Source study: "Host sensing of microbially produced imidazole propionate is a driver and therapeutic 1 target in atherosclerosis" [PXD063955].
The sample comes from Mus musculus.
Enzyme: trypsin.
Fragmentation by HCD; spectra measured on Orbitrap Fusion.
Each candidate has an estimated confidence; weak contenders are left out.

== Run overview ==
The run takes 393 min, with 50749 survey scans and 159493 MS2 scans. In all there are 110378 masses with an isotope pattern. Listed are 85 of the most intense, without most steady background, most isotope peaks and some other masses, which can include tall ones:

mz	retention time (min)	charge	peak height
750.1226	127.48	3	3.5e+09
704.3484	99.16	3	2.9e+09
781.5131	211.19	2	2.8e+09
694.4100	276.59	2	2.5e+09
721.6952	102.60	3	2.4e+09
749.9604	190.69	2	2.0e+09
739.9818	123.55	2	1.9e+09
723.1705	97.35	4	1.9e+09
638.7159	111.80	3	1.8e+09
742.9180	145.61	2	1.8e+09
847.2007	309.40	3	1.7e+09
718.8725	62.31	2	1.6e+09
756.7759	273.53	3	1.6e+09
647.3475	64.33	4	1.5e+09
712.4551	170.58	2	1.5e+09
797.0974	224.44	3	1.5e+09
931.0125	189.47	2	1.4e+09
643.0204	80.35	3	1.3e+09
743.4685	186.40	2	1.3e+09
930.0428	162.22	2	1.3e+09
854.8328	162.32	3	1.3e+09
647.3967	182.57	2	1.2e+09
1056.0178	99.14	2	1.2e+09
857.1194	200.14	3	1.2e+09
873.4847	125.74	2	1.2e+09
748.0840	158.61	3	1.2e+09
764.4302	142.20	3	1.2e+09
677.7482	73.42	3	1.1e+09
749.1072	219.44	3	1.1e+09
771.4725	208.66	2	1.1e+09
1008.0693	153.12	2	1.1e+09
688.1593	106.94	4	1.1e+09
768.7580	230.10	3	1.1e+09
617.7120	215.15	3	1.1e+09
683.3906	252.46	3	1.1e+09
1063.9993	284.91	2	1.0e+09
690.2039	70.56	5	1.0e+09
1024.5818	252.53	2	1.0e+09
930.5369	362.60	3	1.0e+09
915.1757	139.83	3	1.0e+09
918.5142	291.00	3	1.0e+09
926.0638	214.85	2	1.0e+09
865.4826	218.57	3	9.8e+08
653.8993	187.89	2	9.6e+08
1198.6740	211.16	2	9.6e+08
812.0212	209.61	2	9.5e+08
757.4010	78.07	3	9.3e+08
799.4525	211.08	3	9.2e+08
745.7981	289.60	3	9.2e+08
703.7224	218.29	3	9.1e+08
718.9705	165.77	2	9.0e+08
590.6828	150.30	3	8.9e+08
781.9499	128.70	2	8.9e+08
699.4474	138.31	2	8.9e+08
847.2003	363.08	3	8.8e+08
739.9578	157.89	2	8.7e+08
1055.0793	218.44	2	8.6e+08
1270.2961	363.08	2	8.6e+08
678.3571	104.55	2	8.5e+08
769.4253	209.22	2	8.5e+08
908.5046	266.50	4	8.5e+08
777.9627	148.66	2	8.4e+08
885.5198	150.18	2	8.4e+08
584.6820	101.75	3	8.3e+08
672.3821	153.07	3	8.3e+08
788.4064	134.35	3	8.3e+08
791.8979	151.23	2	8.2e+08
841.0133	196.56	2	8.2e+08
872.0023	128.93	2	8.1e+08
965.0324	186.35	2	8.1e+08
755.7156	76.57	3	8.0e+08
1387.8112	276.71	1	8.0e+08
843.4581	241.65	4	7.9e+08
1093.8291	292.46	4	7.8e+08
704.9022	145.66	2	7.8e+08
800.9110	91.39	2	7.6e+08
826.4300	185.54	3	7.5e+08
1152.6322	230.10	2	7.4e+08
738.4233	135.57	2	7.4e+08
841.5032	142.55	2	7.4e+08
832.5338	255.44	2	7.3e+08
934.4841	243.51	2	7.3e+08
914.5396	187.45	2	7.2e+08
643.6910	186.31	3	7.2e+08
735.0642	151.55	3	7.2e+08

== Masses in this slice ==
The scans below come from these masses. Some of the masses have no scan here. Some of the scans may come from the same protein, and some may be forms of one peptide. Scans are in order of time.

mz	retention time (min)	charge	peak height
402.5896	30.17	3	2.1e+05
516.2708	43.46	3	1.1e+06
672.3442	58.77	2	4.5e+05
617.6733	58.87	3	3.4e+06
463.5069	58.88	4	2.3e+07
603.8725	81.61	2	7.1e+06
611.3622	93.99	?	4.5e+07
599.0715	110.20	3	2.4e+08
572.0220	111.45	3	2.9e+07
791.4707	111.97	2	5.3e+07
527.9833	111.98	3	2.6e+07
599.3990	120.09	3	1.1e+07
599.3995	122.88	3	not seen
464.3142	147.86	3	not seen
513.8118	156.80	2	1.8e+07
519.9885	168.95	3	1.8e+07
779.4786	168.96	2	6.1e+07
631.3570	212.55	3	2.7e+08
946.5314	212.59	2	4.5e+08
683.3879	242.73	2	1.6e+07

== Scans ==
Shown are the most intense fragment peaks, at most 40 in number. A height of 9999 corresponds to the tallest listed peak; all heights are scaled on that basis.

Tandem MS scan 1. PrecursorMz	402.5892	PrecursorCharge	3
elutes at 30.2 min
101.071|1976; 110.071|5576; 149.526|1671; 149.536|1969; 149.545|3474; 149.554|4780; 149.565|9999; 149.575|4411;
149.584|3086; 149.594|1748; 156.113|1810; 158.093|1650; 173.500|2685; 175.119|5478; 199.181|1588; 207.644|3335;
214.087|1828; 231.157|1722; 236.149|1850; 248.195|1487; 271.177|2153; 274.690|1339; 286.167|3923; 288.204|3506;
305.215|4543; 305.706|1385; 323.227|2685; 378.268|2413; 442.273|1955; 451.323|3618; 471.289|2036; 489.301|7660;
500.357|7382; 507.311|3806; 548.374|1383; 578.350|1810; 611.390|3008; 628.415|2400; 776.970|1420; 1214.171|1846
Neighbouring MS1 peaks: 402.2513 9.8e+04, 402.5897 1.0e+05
Rank 1: (tmtpro)-TTAQVLIR
Reliability: 99%
Source protein: Aldo-keto reductase family 1 member B1 (Akr1b1, P45376)
Peak assignments: 101.071 (imm Q), 158.093 (y1-NH3), 175.119 (y1), 271.177 (y2-NH3), 288.204 (y2), 305.215 (whole tag), 378.268 (a1), 489.301 (b2-H2O), 500.357 (y4), 507.311 (b2), 578.350 (b3), 611.390 (y5-NH3), 628.415 (y5)

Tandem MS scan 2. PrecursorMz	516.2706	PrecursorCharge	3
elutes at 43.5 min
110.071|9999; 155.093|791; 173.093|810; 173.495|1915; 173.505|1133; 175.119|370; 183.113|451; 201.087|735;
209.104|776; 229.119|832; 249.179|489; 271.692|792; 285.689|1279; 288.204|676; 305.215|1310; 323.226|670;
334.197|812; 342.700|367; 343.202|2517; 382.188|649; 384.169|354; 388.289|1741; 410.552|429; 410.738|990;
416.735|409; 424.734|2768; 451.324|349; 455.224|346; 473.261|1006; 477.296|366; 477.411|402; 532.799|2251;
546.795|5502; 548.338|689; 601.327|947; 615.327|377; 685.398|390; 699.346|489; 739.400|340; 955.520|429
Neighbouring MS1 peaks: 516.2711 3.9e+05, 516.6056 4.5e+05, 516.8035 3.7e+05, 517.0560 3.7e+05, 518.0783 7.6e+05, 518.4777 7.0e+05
Rank 1: HK(tmtpro)DYPFHAEV
Reliability: 98%
Source protein: Aldo-keto reductase family 1 member B1 (Akr1b1, P45376)
Peak assignments: 110.071 (imm H), 173.093 (int. AE-CO), 201.087 (int. AE), 209.104 (int. HA), 229.119 (y2-H2O), 285.689 (b2++), 305.215 (whole tag), 334.197 (b3-H2O++), 343.202 (b3++), 382.188 (int. PFH), 424.734 (b4++), 455.224 (y4), 473.261 (b5++), 546.795 (b6++), 548.338 (int. K(tmtpro)D), 615.327 (b7++), 685.398 (b3), 699.346 (y6)

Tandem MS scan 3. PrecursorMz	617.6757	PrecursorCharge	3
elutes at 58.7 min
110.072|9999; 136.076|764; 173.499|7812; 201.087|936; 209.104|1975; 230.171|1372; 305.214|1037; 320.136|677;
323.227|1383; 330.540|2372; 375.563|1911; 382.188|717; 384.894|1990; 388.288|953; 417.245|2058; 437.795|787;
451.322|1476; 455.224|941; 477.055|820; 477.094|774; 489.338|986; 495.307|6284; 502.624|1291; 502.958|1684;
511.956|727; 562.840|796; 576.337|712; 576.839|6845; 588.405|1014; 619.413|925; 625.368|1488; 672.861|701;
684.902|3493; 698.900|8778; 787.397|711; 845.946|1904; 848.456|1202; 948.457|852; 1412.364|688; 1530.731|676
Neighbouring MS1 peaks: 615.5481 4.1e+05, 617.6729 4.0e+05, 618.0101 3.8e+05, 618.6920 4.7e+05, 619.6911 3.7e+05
Compared with scan 2, the neutral mass is about 304.22 Da heavier. Shared peaks include that scan's y4. Shifted by that mass, divided by the ion's charge: that scan's b2++ to 437.795, b3++ to 495.307, b4++ to 576.839, b5++ to 625.368, b6++ to 698.900.
Rank 1: (tmtpro)-HK(tmtpro)DYPFHAEV
Reliability: 85%
Source protein: Aldo-keto reductase family 1 member B1 (Akr1b1, P45376)
Peak assignments: 110.072 (imm H), 136.076 (imm Y), 201.087 (int. AE), 209.104 (int. HA), 305.214 (whole tag), 382.188 (int. PFH), 437.795 (b2++), 455.224 (y4), 495.307 (b3++), 576.839 (b4++), 625.368 (b5++), 698.900 (b6++)

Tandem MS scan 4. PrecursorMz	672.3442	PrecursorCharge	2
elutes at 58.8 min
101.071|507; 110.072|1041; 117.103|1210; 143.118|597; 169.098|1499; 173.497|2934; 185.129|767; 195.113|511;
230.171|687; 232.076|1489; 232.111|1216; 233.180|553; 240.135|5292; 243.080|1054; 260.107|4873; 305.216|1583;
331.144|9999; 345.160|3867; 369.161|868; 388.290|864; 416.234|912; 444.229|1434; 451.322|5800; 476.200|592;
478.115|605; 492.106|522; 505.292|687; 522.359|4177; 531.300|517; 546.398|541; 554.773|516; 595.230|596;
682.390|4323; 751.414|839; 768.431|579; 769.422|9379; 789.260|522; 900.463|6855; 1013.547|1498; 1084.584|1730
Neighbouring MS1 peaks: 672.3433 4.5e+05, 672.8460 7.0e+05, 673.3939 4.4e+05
Rank 1: VC(cam)ALMSC(cam)AK(tmtpro)
Reliability: 99%
Source protein: Aldo-keto reductase family 1 member B1 (Akr1b1, P45376)
Peak assignments: 185.129 (int. AL), 232.076 (int. C(cam)A), 232.111 (a2), 260.107 (b2), 305.216 (whole tag), 331.144 (b3), 345.160 (int. C(cam)AL), 416.234 (a4), 444.229 (b4), 451.322 (y1), 476.200 (int. C(cam)ALM), 522.359 (y2), 682.390 (y3), 751.414 (y4-H2O), 769.422 (y4), 900.463 (y5), 1013.547 (y6), 1084.584 (y7)

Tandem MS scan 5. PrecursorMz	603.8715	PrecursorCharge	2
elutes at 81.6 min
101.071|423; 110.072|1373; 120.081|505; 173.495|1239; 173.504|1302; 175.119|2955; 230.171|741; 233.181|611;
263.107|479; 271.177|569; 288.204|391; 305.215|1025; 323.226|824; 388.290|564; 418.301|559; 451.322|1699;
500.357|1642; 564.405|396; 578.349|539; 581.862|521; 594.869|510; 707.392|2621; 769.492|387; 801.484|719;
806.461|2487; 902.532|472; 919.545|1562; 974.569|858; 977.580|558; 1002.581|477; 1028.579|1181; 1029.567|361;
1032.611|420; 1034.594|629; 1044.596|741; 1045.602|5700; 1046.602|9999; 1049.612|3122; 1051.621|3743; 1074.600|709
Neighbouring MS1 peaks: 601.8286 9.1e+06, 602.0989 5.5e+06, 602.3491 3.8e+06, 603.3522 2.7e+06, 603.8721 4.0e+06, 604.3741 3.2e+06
Compared with scan 1, the neutral mass is about 0.98 Da heavier. The peaks in common include that scan's b3, y1, y2 and y4.
Rank 1: (tmtpro)-TTAQ(deam)VLIR
Reliability: 99%
Source protein: Aldo-keto reductase family 1 member B1 (Akr1b1, P45376)
Peak assignments: 175.119 (y1), 271.177 (y2-NH3), 288.204 (y2), 305.215 (whole tag), 500.357 (y4), 578.349 (b3), 594.869 (prec-H2O++), 707.392 (b4), 801.484 (y7), 806.461 (b5), 919.545 (b6)

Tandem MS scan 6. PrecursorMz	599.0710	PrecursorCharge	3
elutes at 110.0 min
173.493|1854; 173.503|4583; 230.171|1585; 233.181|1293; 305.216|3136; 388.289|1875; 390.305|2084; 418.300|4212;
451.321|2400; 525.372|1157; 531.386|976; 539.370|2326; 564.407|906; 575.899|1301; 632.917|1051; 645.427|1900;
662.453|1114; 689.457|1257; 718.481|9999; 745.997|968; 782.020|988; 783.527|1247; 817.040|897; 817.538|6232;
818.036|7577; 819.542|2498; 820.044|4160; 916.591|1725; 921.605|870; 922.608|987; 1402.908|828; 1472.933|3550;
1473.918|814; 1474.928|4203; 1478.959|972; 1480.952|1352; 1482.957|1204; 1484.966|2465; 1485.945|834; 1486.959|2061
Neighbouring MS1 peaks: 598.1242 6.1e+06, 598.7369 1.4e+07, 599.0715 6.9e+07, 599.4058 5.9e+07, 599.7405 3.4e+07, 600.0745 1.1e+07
Rank 1: (tmtpro)-LLNK(tmtpro)PGLK(tmtpro)
Reliability: 50%
Alternatives: (tmtpro)-ILNK(tmtpro)PGLK(tmtpro) 50%
I/L variants: identical fragment masses.
Source protein: Aldo-keto reductase family 1 member B1 (Akr1b1, P45376) (or a close relative)
Peak assignments, taking the likeliest candidate: 305.216 (whole tag), 390.305 (a1), 418.300 (b1), 451.321 (y1), 531.386 (b2), 539.370 (b4++), 564.407 (y2), 575.899 (y5++), 632.917 (y6++), 645.427 (b3), 689.457 (y7++), 718.481 (y4)

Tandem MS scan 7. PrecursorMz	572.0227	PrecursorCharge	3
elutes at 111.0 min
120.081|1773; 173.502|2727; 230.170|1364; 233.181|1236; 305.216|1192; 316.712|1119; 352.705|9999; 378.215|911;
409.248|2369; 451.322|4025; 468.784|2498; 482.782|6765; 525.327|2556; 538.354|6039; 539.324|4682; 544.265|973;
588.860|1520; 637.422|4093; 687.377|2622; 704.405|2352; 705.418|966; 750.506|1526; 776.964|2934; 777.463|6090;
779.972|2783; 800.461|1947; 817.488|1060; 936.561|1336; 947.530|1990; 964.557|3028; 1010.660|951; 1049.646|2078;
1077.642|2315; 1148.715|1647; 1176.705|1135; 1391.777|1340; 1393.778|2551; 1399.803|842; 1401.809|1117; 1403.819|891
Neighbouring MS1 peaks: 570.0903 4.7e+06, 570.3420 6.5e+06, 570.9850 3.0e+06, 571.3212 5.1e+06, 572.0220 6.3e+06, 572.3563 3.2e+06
Rank 1: (tmtpro)-RQDLFIVSK(tmtpro)
Reliability: 99%
Source protein: Aldo-keto reductase family 1 member B1 (Akr1b1, P45376)
Peak assignments: 120.081 (imm F), 305.216 (whole tag), 352.705 (b3++), 409.248 (b4++), 451.322 (y1), 482.782 (b5++), 538.354 (y2), 539.324 (b6++), 588.860 (b7++), 637.422 (y3), 687.377 (b3-NH3), 704.405 (b3), 750.506 (y4), 800.461 (b4-NH3), 817.488 (b4), 936.561 (a5), 947.530 (b5-NH3), 964.557 (b5), 1010.660 (y6), 1049.646 (a6), 1077.642 (b6), 1148.715 (a7), 1176.705 (b7)

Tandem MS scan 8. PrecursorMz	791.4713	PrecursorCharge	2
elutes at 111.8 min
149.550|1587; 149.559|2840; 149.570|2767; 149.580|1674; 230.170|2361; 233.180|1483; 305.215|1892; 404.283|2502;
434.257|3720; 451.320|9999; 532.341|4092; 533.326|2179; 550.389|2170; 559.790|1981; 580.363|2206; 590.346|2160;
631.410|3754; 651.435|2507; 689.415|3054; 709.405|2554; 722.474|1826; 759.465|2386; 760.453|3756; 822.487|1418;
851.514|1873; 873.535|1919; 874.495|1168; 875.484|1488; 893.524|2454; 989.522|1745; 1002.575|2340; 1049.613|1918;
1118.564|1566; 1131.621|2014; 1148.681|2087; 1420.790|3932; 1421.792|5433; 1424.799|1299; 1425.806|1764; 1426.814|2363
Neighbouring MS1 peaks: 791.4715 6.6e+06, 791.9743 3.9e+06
Rank 1: (tmtpro)-EVGVALQ(deam)EK(tmtpro)
Reliability: 99%
Source protein: Aldo-keto reductase family 1 member B1 (Akr1b1, P45376)
Peak assignments: 305.215 (whole tag), 434.257 (b1), 451.320 (y1), 533.326 (b2), 580.363 (y2), 590.346 (b3), 689.415 (b4), 709.405 (y3), 760.453 (b5), 822.487 (y4), 873.535 (b6), 893.524 (y5), 1002.575 (b7), 1049.613 (y7), 1131.621 (b8), 1148.681 (y8)

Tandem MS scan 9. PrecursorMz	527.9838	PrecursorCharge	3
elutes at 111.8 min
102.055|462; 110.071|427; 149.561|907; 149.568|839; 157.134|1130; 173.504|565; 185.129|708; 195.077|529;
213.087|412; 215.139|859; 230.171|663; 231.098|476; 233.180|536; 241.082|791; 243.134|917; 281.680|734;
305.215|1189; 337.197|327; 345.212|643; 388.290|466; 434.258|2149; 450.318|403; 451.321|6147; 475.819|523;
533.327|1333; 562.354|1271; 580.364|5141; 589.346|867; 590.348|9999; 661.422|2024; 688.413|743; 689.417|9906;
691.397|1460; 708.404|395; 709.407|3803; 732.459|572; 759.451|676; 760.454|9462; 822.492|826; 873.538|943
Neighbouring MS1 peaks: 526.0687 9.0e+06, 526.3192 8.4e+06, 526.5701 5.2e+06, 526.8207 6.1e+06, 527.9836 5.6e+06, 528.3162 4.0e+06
Same neutral mass as scan 8, in a different charge state and at about the same time. Recurring here: that scan's b3, b4, b5, b6, y1, y2, y3 and y4.
Rank 1: (tmtpro)-EVGVALQ(deam)EK(tmtpro)
Reliability: 99%
Source protein: Aldo-keto reductase family 1 member B1 (Akr1b1, P45376)
Peak assignments: 102.055 (imm E), 157.134 (int. AL-CO), 185.129 (int. AL), 215.139 (int. LQ(deam)-CO), 243.134 (int. LQ(deam)), 281.680 (y2-H2O++), 305.215 (whole tag), 434.258 (b1), 451.321 (y1), 533.327 (b2), 562.354 (a3), 580.364 (y2), 590.348 (b3), 661.422 (a4), 689.417 (b4), 691.397 (y3-H2O), 709.407 (y3), 732.459 (a5), 760.454 (b5), 822.492 (y4), 873.538 (b6)

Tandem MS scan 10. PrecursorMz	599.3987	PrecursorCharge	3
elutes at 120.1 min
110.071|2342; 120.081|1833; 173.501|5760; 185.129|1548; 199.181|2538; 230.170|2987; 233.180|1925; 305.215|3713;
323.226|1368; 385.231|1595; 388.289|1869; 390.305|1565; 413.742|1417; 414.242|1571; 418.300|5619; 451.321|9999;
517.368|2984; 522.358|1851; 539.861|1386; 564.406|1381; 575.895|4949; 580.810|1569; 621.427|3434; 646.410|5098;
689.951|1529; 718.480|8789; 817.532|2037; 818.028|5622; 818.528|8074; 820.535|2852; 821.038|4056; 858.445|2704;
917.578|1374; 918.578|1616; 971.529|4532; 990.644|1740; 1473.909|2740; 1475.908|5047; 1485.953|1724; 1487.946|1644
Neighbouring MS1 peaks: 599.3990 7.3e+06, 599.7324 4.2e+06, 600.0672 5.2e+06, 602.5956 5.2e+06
Rank 1: (tmtpro)-ILN(deam)K(tmtpro)PGLK(tmtpro)
Reliability: 65%
Alternatives: (tmtpro)-LLN(deam)K(tmtpro)PGLK(tmtpro) 35%
I/L variants: identical fragment masses.
Source protein: Aldo-keto reductase family 1 member B1 (Akr1b1, P45376) (or a close relative)
Peak assignments, taking the likeliest candidate: 305.215 (whole tag), 390.305 (a1), 418.300 (b1), 451.321 (y1), 539.861 (b4++), 564.406 (y2), 575.895 (y5++), 621.427 (y3), 646.410 (b3), 689.951 (y7++), 718.480 (y4)

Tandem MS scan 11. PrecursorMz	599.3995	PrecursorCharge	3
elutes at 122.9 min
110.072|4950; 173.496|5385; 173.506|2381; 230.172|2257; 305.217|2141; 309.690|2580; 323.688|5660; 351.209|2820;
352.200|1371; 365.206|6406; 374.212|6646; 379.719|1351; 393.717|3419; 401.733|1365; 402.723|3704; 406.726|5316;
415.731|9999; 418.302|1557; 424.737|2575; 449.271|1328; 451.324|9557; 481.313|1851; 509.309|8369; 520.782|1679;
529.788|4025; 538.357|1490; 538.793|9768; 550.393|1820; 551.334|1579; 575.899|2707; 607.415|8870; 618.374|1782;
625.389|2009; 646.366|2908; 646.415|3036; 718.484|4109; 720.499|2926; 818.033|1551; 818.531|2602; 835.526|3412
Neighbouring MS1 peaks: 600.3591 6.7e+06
Rank 1: (tmtpro)-ILN(deam)K(tmtpro)PGLK(tmtpro)
Reliability: 45%
Alternatives: (tmtpro)-LLN(deam)K(tmtpro)PGLK(tmtpro) 20%
I/L variants: identical fragment masses.
Source protein: Aldo-keto reductase family 1 member B1 (Akr1b1, P45376) (or a close relative), if the peptide is right
Peak assignments, taking the likeliest candidate: 305.217 (whole tag), 418.302 (b1), 451.324 (y1), 575.899 (y5++), 646.415 (b3), 718.484 (y4)

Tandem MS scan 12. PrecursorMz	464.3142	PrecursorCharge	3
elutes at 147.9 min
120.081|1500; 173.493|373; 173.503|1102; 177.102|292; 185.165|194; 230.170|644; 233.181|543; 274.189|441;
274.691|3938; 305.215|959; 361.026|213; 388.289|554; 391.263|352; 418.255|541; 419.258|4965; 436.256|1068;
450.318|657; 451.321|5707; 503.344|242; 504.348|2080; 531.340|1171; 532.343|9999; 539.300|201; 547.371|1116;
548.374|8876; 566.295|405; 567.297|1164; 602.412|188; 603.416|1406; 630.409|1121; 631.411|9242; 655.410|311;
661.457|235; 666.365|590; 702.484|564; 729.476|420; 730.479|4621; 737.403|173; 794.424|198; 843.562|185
Rank 1: (tmtpro)-NLVVIPK(tmtpro)
Reliability: 98%
Source protein: Aldo-keto reductase family 1 member B1 (Akr1b1, P45376)
Peak assignments: 274.691 (y2++), 305.215 (whole tag), 391.263 (a1), 419.258 (b1), 451.321 (y1), 504.348 (a2), 532.343 (b2), 548.374 (y2), 603.416 (a3), 631.411 (b3), 661.457 (y3), 702.484 (a4), 730.479 (b4), 843.562 (b5)

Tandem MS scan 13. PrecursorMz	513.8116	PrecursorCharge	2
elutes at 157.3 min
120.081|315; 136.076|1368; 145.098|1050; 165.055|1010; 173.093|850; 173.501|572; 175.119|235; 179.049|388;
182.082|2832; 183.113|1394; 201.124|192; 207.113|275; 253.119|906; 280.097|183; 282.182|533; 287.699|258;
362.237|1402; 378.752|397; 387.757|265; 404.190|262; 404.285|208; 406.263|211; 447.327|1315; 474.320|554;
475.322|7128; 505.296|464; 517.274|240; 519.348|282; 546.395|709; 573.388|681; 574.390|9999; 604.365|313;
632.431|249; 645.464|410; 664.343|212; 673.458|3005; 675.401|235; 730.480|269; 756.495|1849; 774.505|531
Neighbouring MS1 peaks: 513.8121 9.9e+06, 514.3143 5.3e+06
Rank 1: (tmtpro)-GIVVTAY
Reliability: 99%
Source protein: Aldo-keto reductase family 1 member B1 (Akr1b1, P45376)
Peak assignments: 136.076 (imm Y), 145.098 (int. TA-CO), 173.093 (int. TA), 182.082 (y1), 183.113 (int. VT-H2O), 201.124 (int. VT), 253.119 (y2), 362.237 (b1), 447.327 (a2), 475.322 (b2), 505.296 (prec-NH3++), 546.395 (a3), 574.390 (b3), 645.464 (a4), 673.458 (b4), 756.495 (b5-H2O), 774.505 (b5)

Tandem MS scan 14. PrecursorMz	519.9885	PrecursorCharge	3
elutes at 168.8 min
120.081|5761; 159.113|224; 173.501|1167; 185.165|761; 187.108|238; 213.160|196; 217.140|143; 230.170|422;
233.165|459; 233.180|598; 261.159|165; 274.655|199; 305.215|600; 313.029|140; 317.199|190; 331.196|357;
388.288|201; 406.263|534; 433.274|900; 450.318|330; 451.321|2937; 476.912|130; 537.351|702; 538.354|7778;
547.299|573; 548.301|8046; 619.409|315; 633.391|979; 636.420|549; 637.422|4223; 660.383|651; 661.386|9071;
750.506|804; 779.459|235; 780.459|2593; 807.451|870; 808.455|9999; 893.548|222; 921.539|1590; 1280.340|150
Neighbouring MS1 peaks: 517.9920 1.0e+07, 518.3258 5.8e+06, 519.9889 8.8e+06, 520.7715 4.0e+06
Against scan 7, the neutral mass is about 156.10 Da lighter. The peaks in common include scan 7's y1, y2, y3 and y4. Moved by the same mass: scan 7's b3 to 548.301 (b2 here), b4 to 661.386 (b3 here), b5 to 808.455 (b4 here), b6 to 921.539 (b5 here).
Rank 1: (tmtpro)-QDLFIVSK(tmtpro)
Reliability: 99%
Source protein: Aldo-keto reductase family 1 member B1 (Akr1b1, P45376)
Peak assignments: 120.081 (imm F), 159.113 (int. VS-CO), 185.165 (int. IV-CO), 187.108 (int. VS), 213.160 (int. IV), 233.165 (int. LF-CO), 261.159 (int. LF), 305.215 (whole tag), 433.274 (b1), 451.321 (y1), 538.354 (y2), 548.301 (b2), 619.409 (y3-H2O), 633.391 (a3), 637.422 (y3), 661.386 (b3), 750.506 (y4), 780.459 (a4), 808.455 (b4), 893.548 (a5), 921.539 (b5)

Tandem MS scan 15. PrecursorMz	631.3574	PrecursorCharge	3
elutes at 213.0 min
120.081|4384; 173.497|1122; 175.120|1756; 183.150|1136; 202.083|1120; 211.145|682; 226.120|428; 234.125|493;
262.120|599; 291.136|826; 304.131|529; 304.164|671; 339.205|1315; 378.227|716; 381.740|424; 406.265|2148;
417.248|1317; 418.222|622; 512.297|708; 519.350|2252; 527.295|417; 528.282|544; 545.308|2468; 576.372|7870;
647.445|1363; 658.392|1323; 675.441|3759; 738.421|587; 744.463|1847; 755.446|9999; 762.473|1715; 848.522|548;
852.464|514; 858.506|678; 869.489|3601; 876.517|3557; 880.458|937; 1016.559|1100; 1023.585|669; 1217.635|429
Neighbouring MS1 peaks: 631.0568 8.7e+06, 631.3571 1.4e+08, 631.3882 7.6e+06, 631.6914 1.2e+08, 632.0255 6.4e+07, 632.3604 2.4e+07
Rank 1: (tmtpro)-TIGVSNFNPLQIER
Reliability: 99%
Source protein: Aldo-keto reductase family 1 member B1 (Akr1b1, P45376)
Peak assignments: 120.081 (imm F), 175.120 (y1), 183.150 (int. PL-CO), 202.083 (int. SN), 211.145 (int. PL), 234.125 (int. NF-CO), 262.120 (int. NF), 304.164 (y2), 339.205 (int. PLQ), 378.227 (y6++), 406.265 (b1), 417.248 (y3), 519.350 (b2), 527.295 (y4-H2O), 528.282 (y4-NH3), 545.308 (y4), 576.372 (b3), 647.445 (a4), 658.392 (y5), 675.441 (b4), 738.421 (y6-NH3), 744.463 (b5-H2O), 755.446 (y6), 762.473 (b5), 848.522 (a6), 852.464 (y7-NH3), 858.506 (b6-H2O), 869.489 (y7), 876.517 (b6), 1016.559 (y8), 1023.585 (b7), 1217.635 (y10)

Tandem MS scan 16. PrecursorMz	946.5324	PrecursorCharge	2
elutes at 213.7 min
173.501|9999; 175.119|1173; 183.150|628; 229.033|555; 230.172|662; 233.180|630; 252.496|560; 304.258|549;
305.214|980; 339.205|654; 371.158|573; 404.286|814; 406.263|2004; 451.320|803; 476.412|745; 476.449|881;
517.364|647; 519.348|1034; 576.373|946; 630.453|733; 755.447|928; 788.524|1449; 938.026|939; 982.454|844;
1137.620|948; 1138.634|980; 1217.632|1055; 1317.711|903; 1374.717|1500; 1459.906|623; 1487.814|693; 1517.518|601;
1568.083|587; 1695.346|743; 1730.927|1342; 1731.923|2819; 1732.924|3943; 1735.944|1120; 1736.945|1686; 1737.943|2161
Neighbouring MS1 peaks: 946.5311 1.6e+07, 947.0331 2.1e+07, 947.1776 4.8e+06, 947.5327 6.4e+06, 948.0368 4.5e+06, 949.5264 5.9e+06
The same neutral mass as scan 15, in a different charge state. The peaks in common include that scan's b1, b2, b3, y1, y6 and y10.
Rank 1: (tmtpro)-TIGVSNFNPLQIER
Reliability: 90%
Source protein: Aldo-keto reductase family 1 member B1 (Akr1b1, P45376)
Peak assignments: 175.119 (y1), 305.214 (whole tag), 406.263 (b1), 519.348 (b2), 576.373 (b3), 755.447 (y6), 938.026 (prec-NH3++), 1137.620 (b8), 1138.634 (b8 isotope), 1217.632 (y10)

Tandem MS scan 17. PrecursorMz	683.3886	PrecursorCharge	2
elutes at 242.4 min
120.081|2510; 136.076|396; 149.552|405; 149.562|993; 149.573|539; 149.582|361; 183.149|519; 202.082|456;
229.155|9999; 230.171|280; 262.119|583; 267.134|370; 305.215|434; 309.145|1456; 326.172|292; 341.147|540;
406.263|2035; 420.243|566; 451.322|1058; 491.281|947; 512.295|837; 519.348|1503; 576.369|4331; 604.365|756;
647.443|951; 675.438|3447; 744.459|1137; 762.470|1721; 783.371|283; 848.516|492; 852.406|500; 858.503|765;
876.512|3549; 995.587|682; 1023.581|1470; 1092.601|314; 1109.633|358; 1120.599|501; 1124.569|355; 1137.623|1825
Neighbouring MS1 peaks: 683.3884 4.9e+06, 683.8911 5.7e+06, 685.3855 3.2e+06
Relative to scan 16, the neutral mass is about 526.29 Da lighter. The peaks in common include that scan's b1, b2, b3 and b8. Moved by the same mass: that scan's y6 to 229.155 (y2 here).
Rank 1: (tmtpro)-TIGVSNFNPL
Reliability: 99%
Source protein: Aldo-keto reductase family 1 member B1 (Akr1b1, P45376)
Peak assignments: 120.081 (imm F), 202.082 (int. SN), 229.155 (y2), 262.119 (int. NF), 305.215 (whole tag), 326.172 (y3-NH3), 406.263 (b1), 519.348 (b2), 576.369 (b3), 647.443 (a4), 675.438 (b4), 744.459 (b5-H2O), 762.470 (b5), 848.516 (a6), 858.503 (b6-H2O), 876.512 (b6), 995.587 (a7), 1023.581 (b7), 1109.633 (a8), 1120.599 (b8-NH3), 1137.623 (b8)

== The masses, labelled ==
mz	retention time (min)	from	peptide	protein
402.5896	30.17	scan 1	(tmtpro)-TTAQVLIR	Akr1b1
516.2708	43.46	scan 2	HK(tmtpro)DYPFHAEV	Akr1b1
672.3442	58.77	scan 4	VC(cam)ALMSC(cam)AK(tmtpro)	Akr1b1
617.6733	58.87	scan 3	(tmtpro)-HK(tmtpro)DYPFHAEV	Akr1b1
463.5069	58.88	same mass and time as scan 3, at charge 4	(tmtpro)-HK(tmtpro)DYPFHAEV	Akr1b1
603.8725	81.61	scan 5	(tmtpro)-TTAQ(deam)VLIR	Akr1b1
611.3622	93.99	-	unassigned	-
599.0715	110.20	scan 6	(tmtpro)-LLNK(tmtpro)PGLK(tmtpro) (I or L uncertain)	Akr1b1 (or a close relative)
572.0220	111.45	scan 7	(tmtpro)-RQDLFIVSK(tmtpro)	Akr1b1
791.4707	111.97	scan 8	(tmtpro)-EVGVALQ(deam)EK(tmtpro)	Akr1b1
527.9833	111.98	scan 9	(tmtpro)-EVGVALQ(deam)EK(tmtpro)	Akr1b1
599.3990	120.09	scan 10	(tmtpro)-ILN(deam)K(tmtpro)PGLK(tmtpro) (I or L uncertain)	Akr1b1 (or a close relative)
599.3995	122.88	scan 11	(tmtpro)-ILN(deam)K(tmtpro)PGLK(tmtpro) (only a guess)	Akr1b1 (or a close relative), if the peptide is right
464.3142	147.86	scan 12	(tmtpro)-NLVVIPK(tmtpro)	Akr1b1
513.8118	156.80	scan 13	(tmtpro)-GIVVTAY	Akr1b1
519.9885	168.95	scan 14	(tmtpro)-QDLFIVSK(tmtpro)	Akr1b1
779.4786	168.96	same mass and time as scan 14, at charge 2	(tmtpro)-QDLFIVSK(tmtpro)	Akr1b1
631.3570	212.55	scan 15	(tmtpro)-TIGVSNFNPLQIER	Akr1b1
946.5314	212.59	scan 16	(tmtpro)-TIGVSNFNPLQIER	Akr1b1
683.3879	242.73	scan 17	(tmtpro)-TIGVSNFNPL	Akr1b1

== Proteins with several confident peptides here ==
- Scans 1, 2, 3, 4, 5, 6, 7, 8, 9, 10, 12, 13, 14, 15, 16 and 17: 12 peptides of Aldo-keto reductase family 1 member B1 (Akr1b1, P45376). These scans cover residues 54-62, 70-78, 156-177, 204-210, 244-251, 257-263 and 298-316 of its 316 residues. 2 of the peptides could also come from a close relative. Scan 11 may belong here too.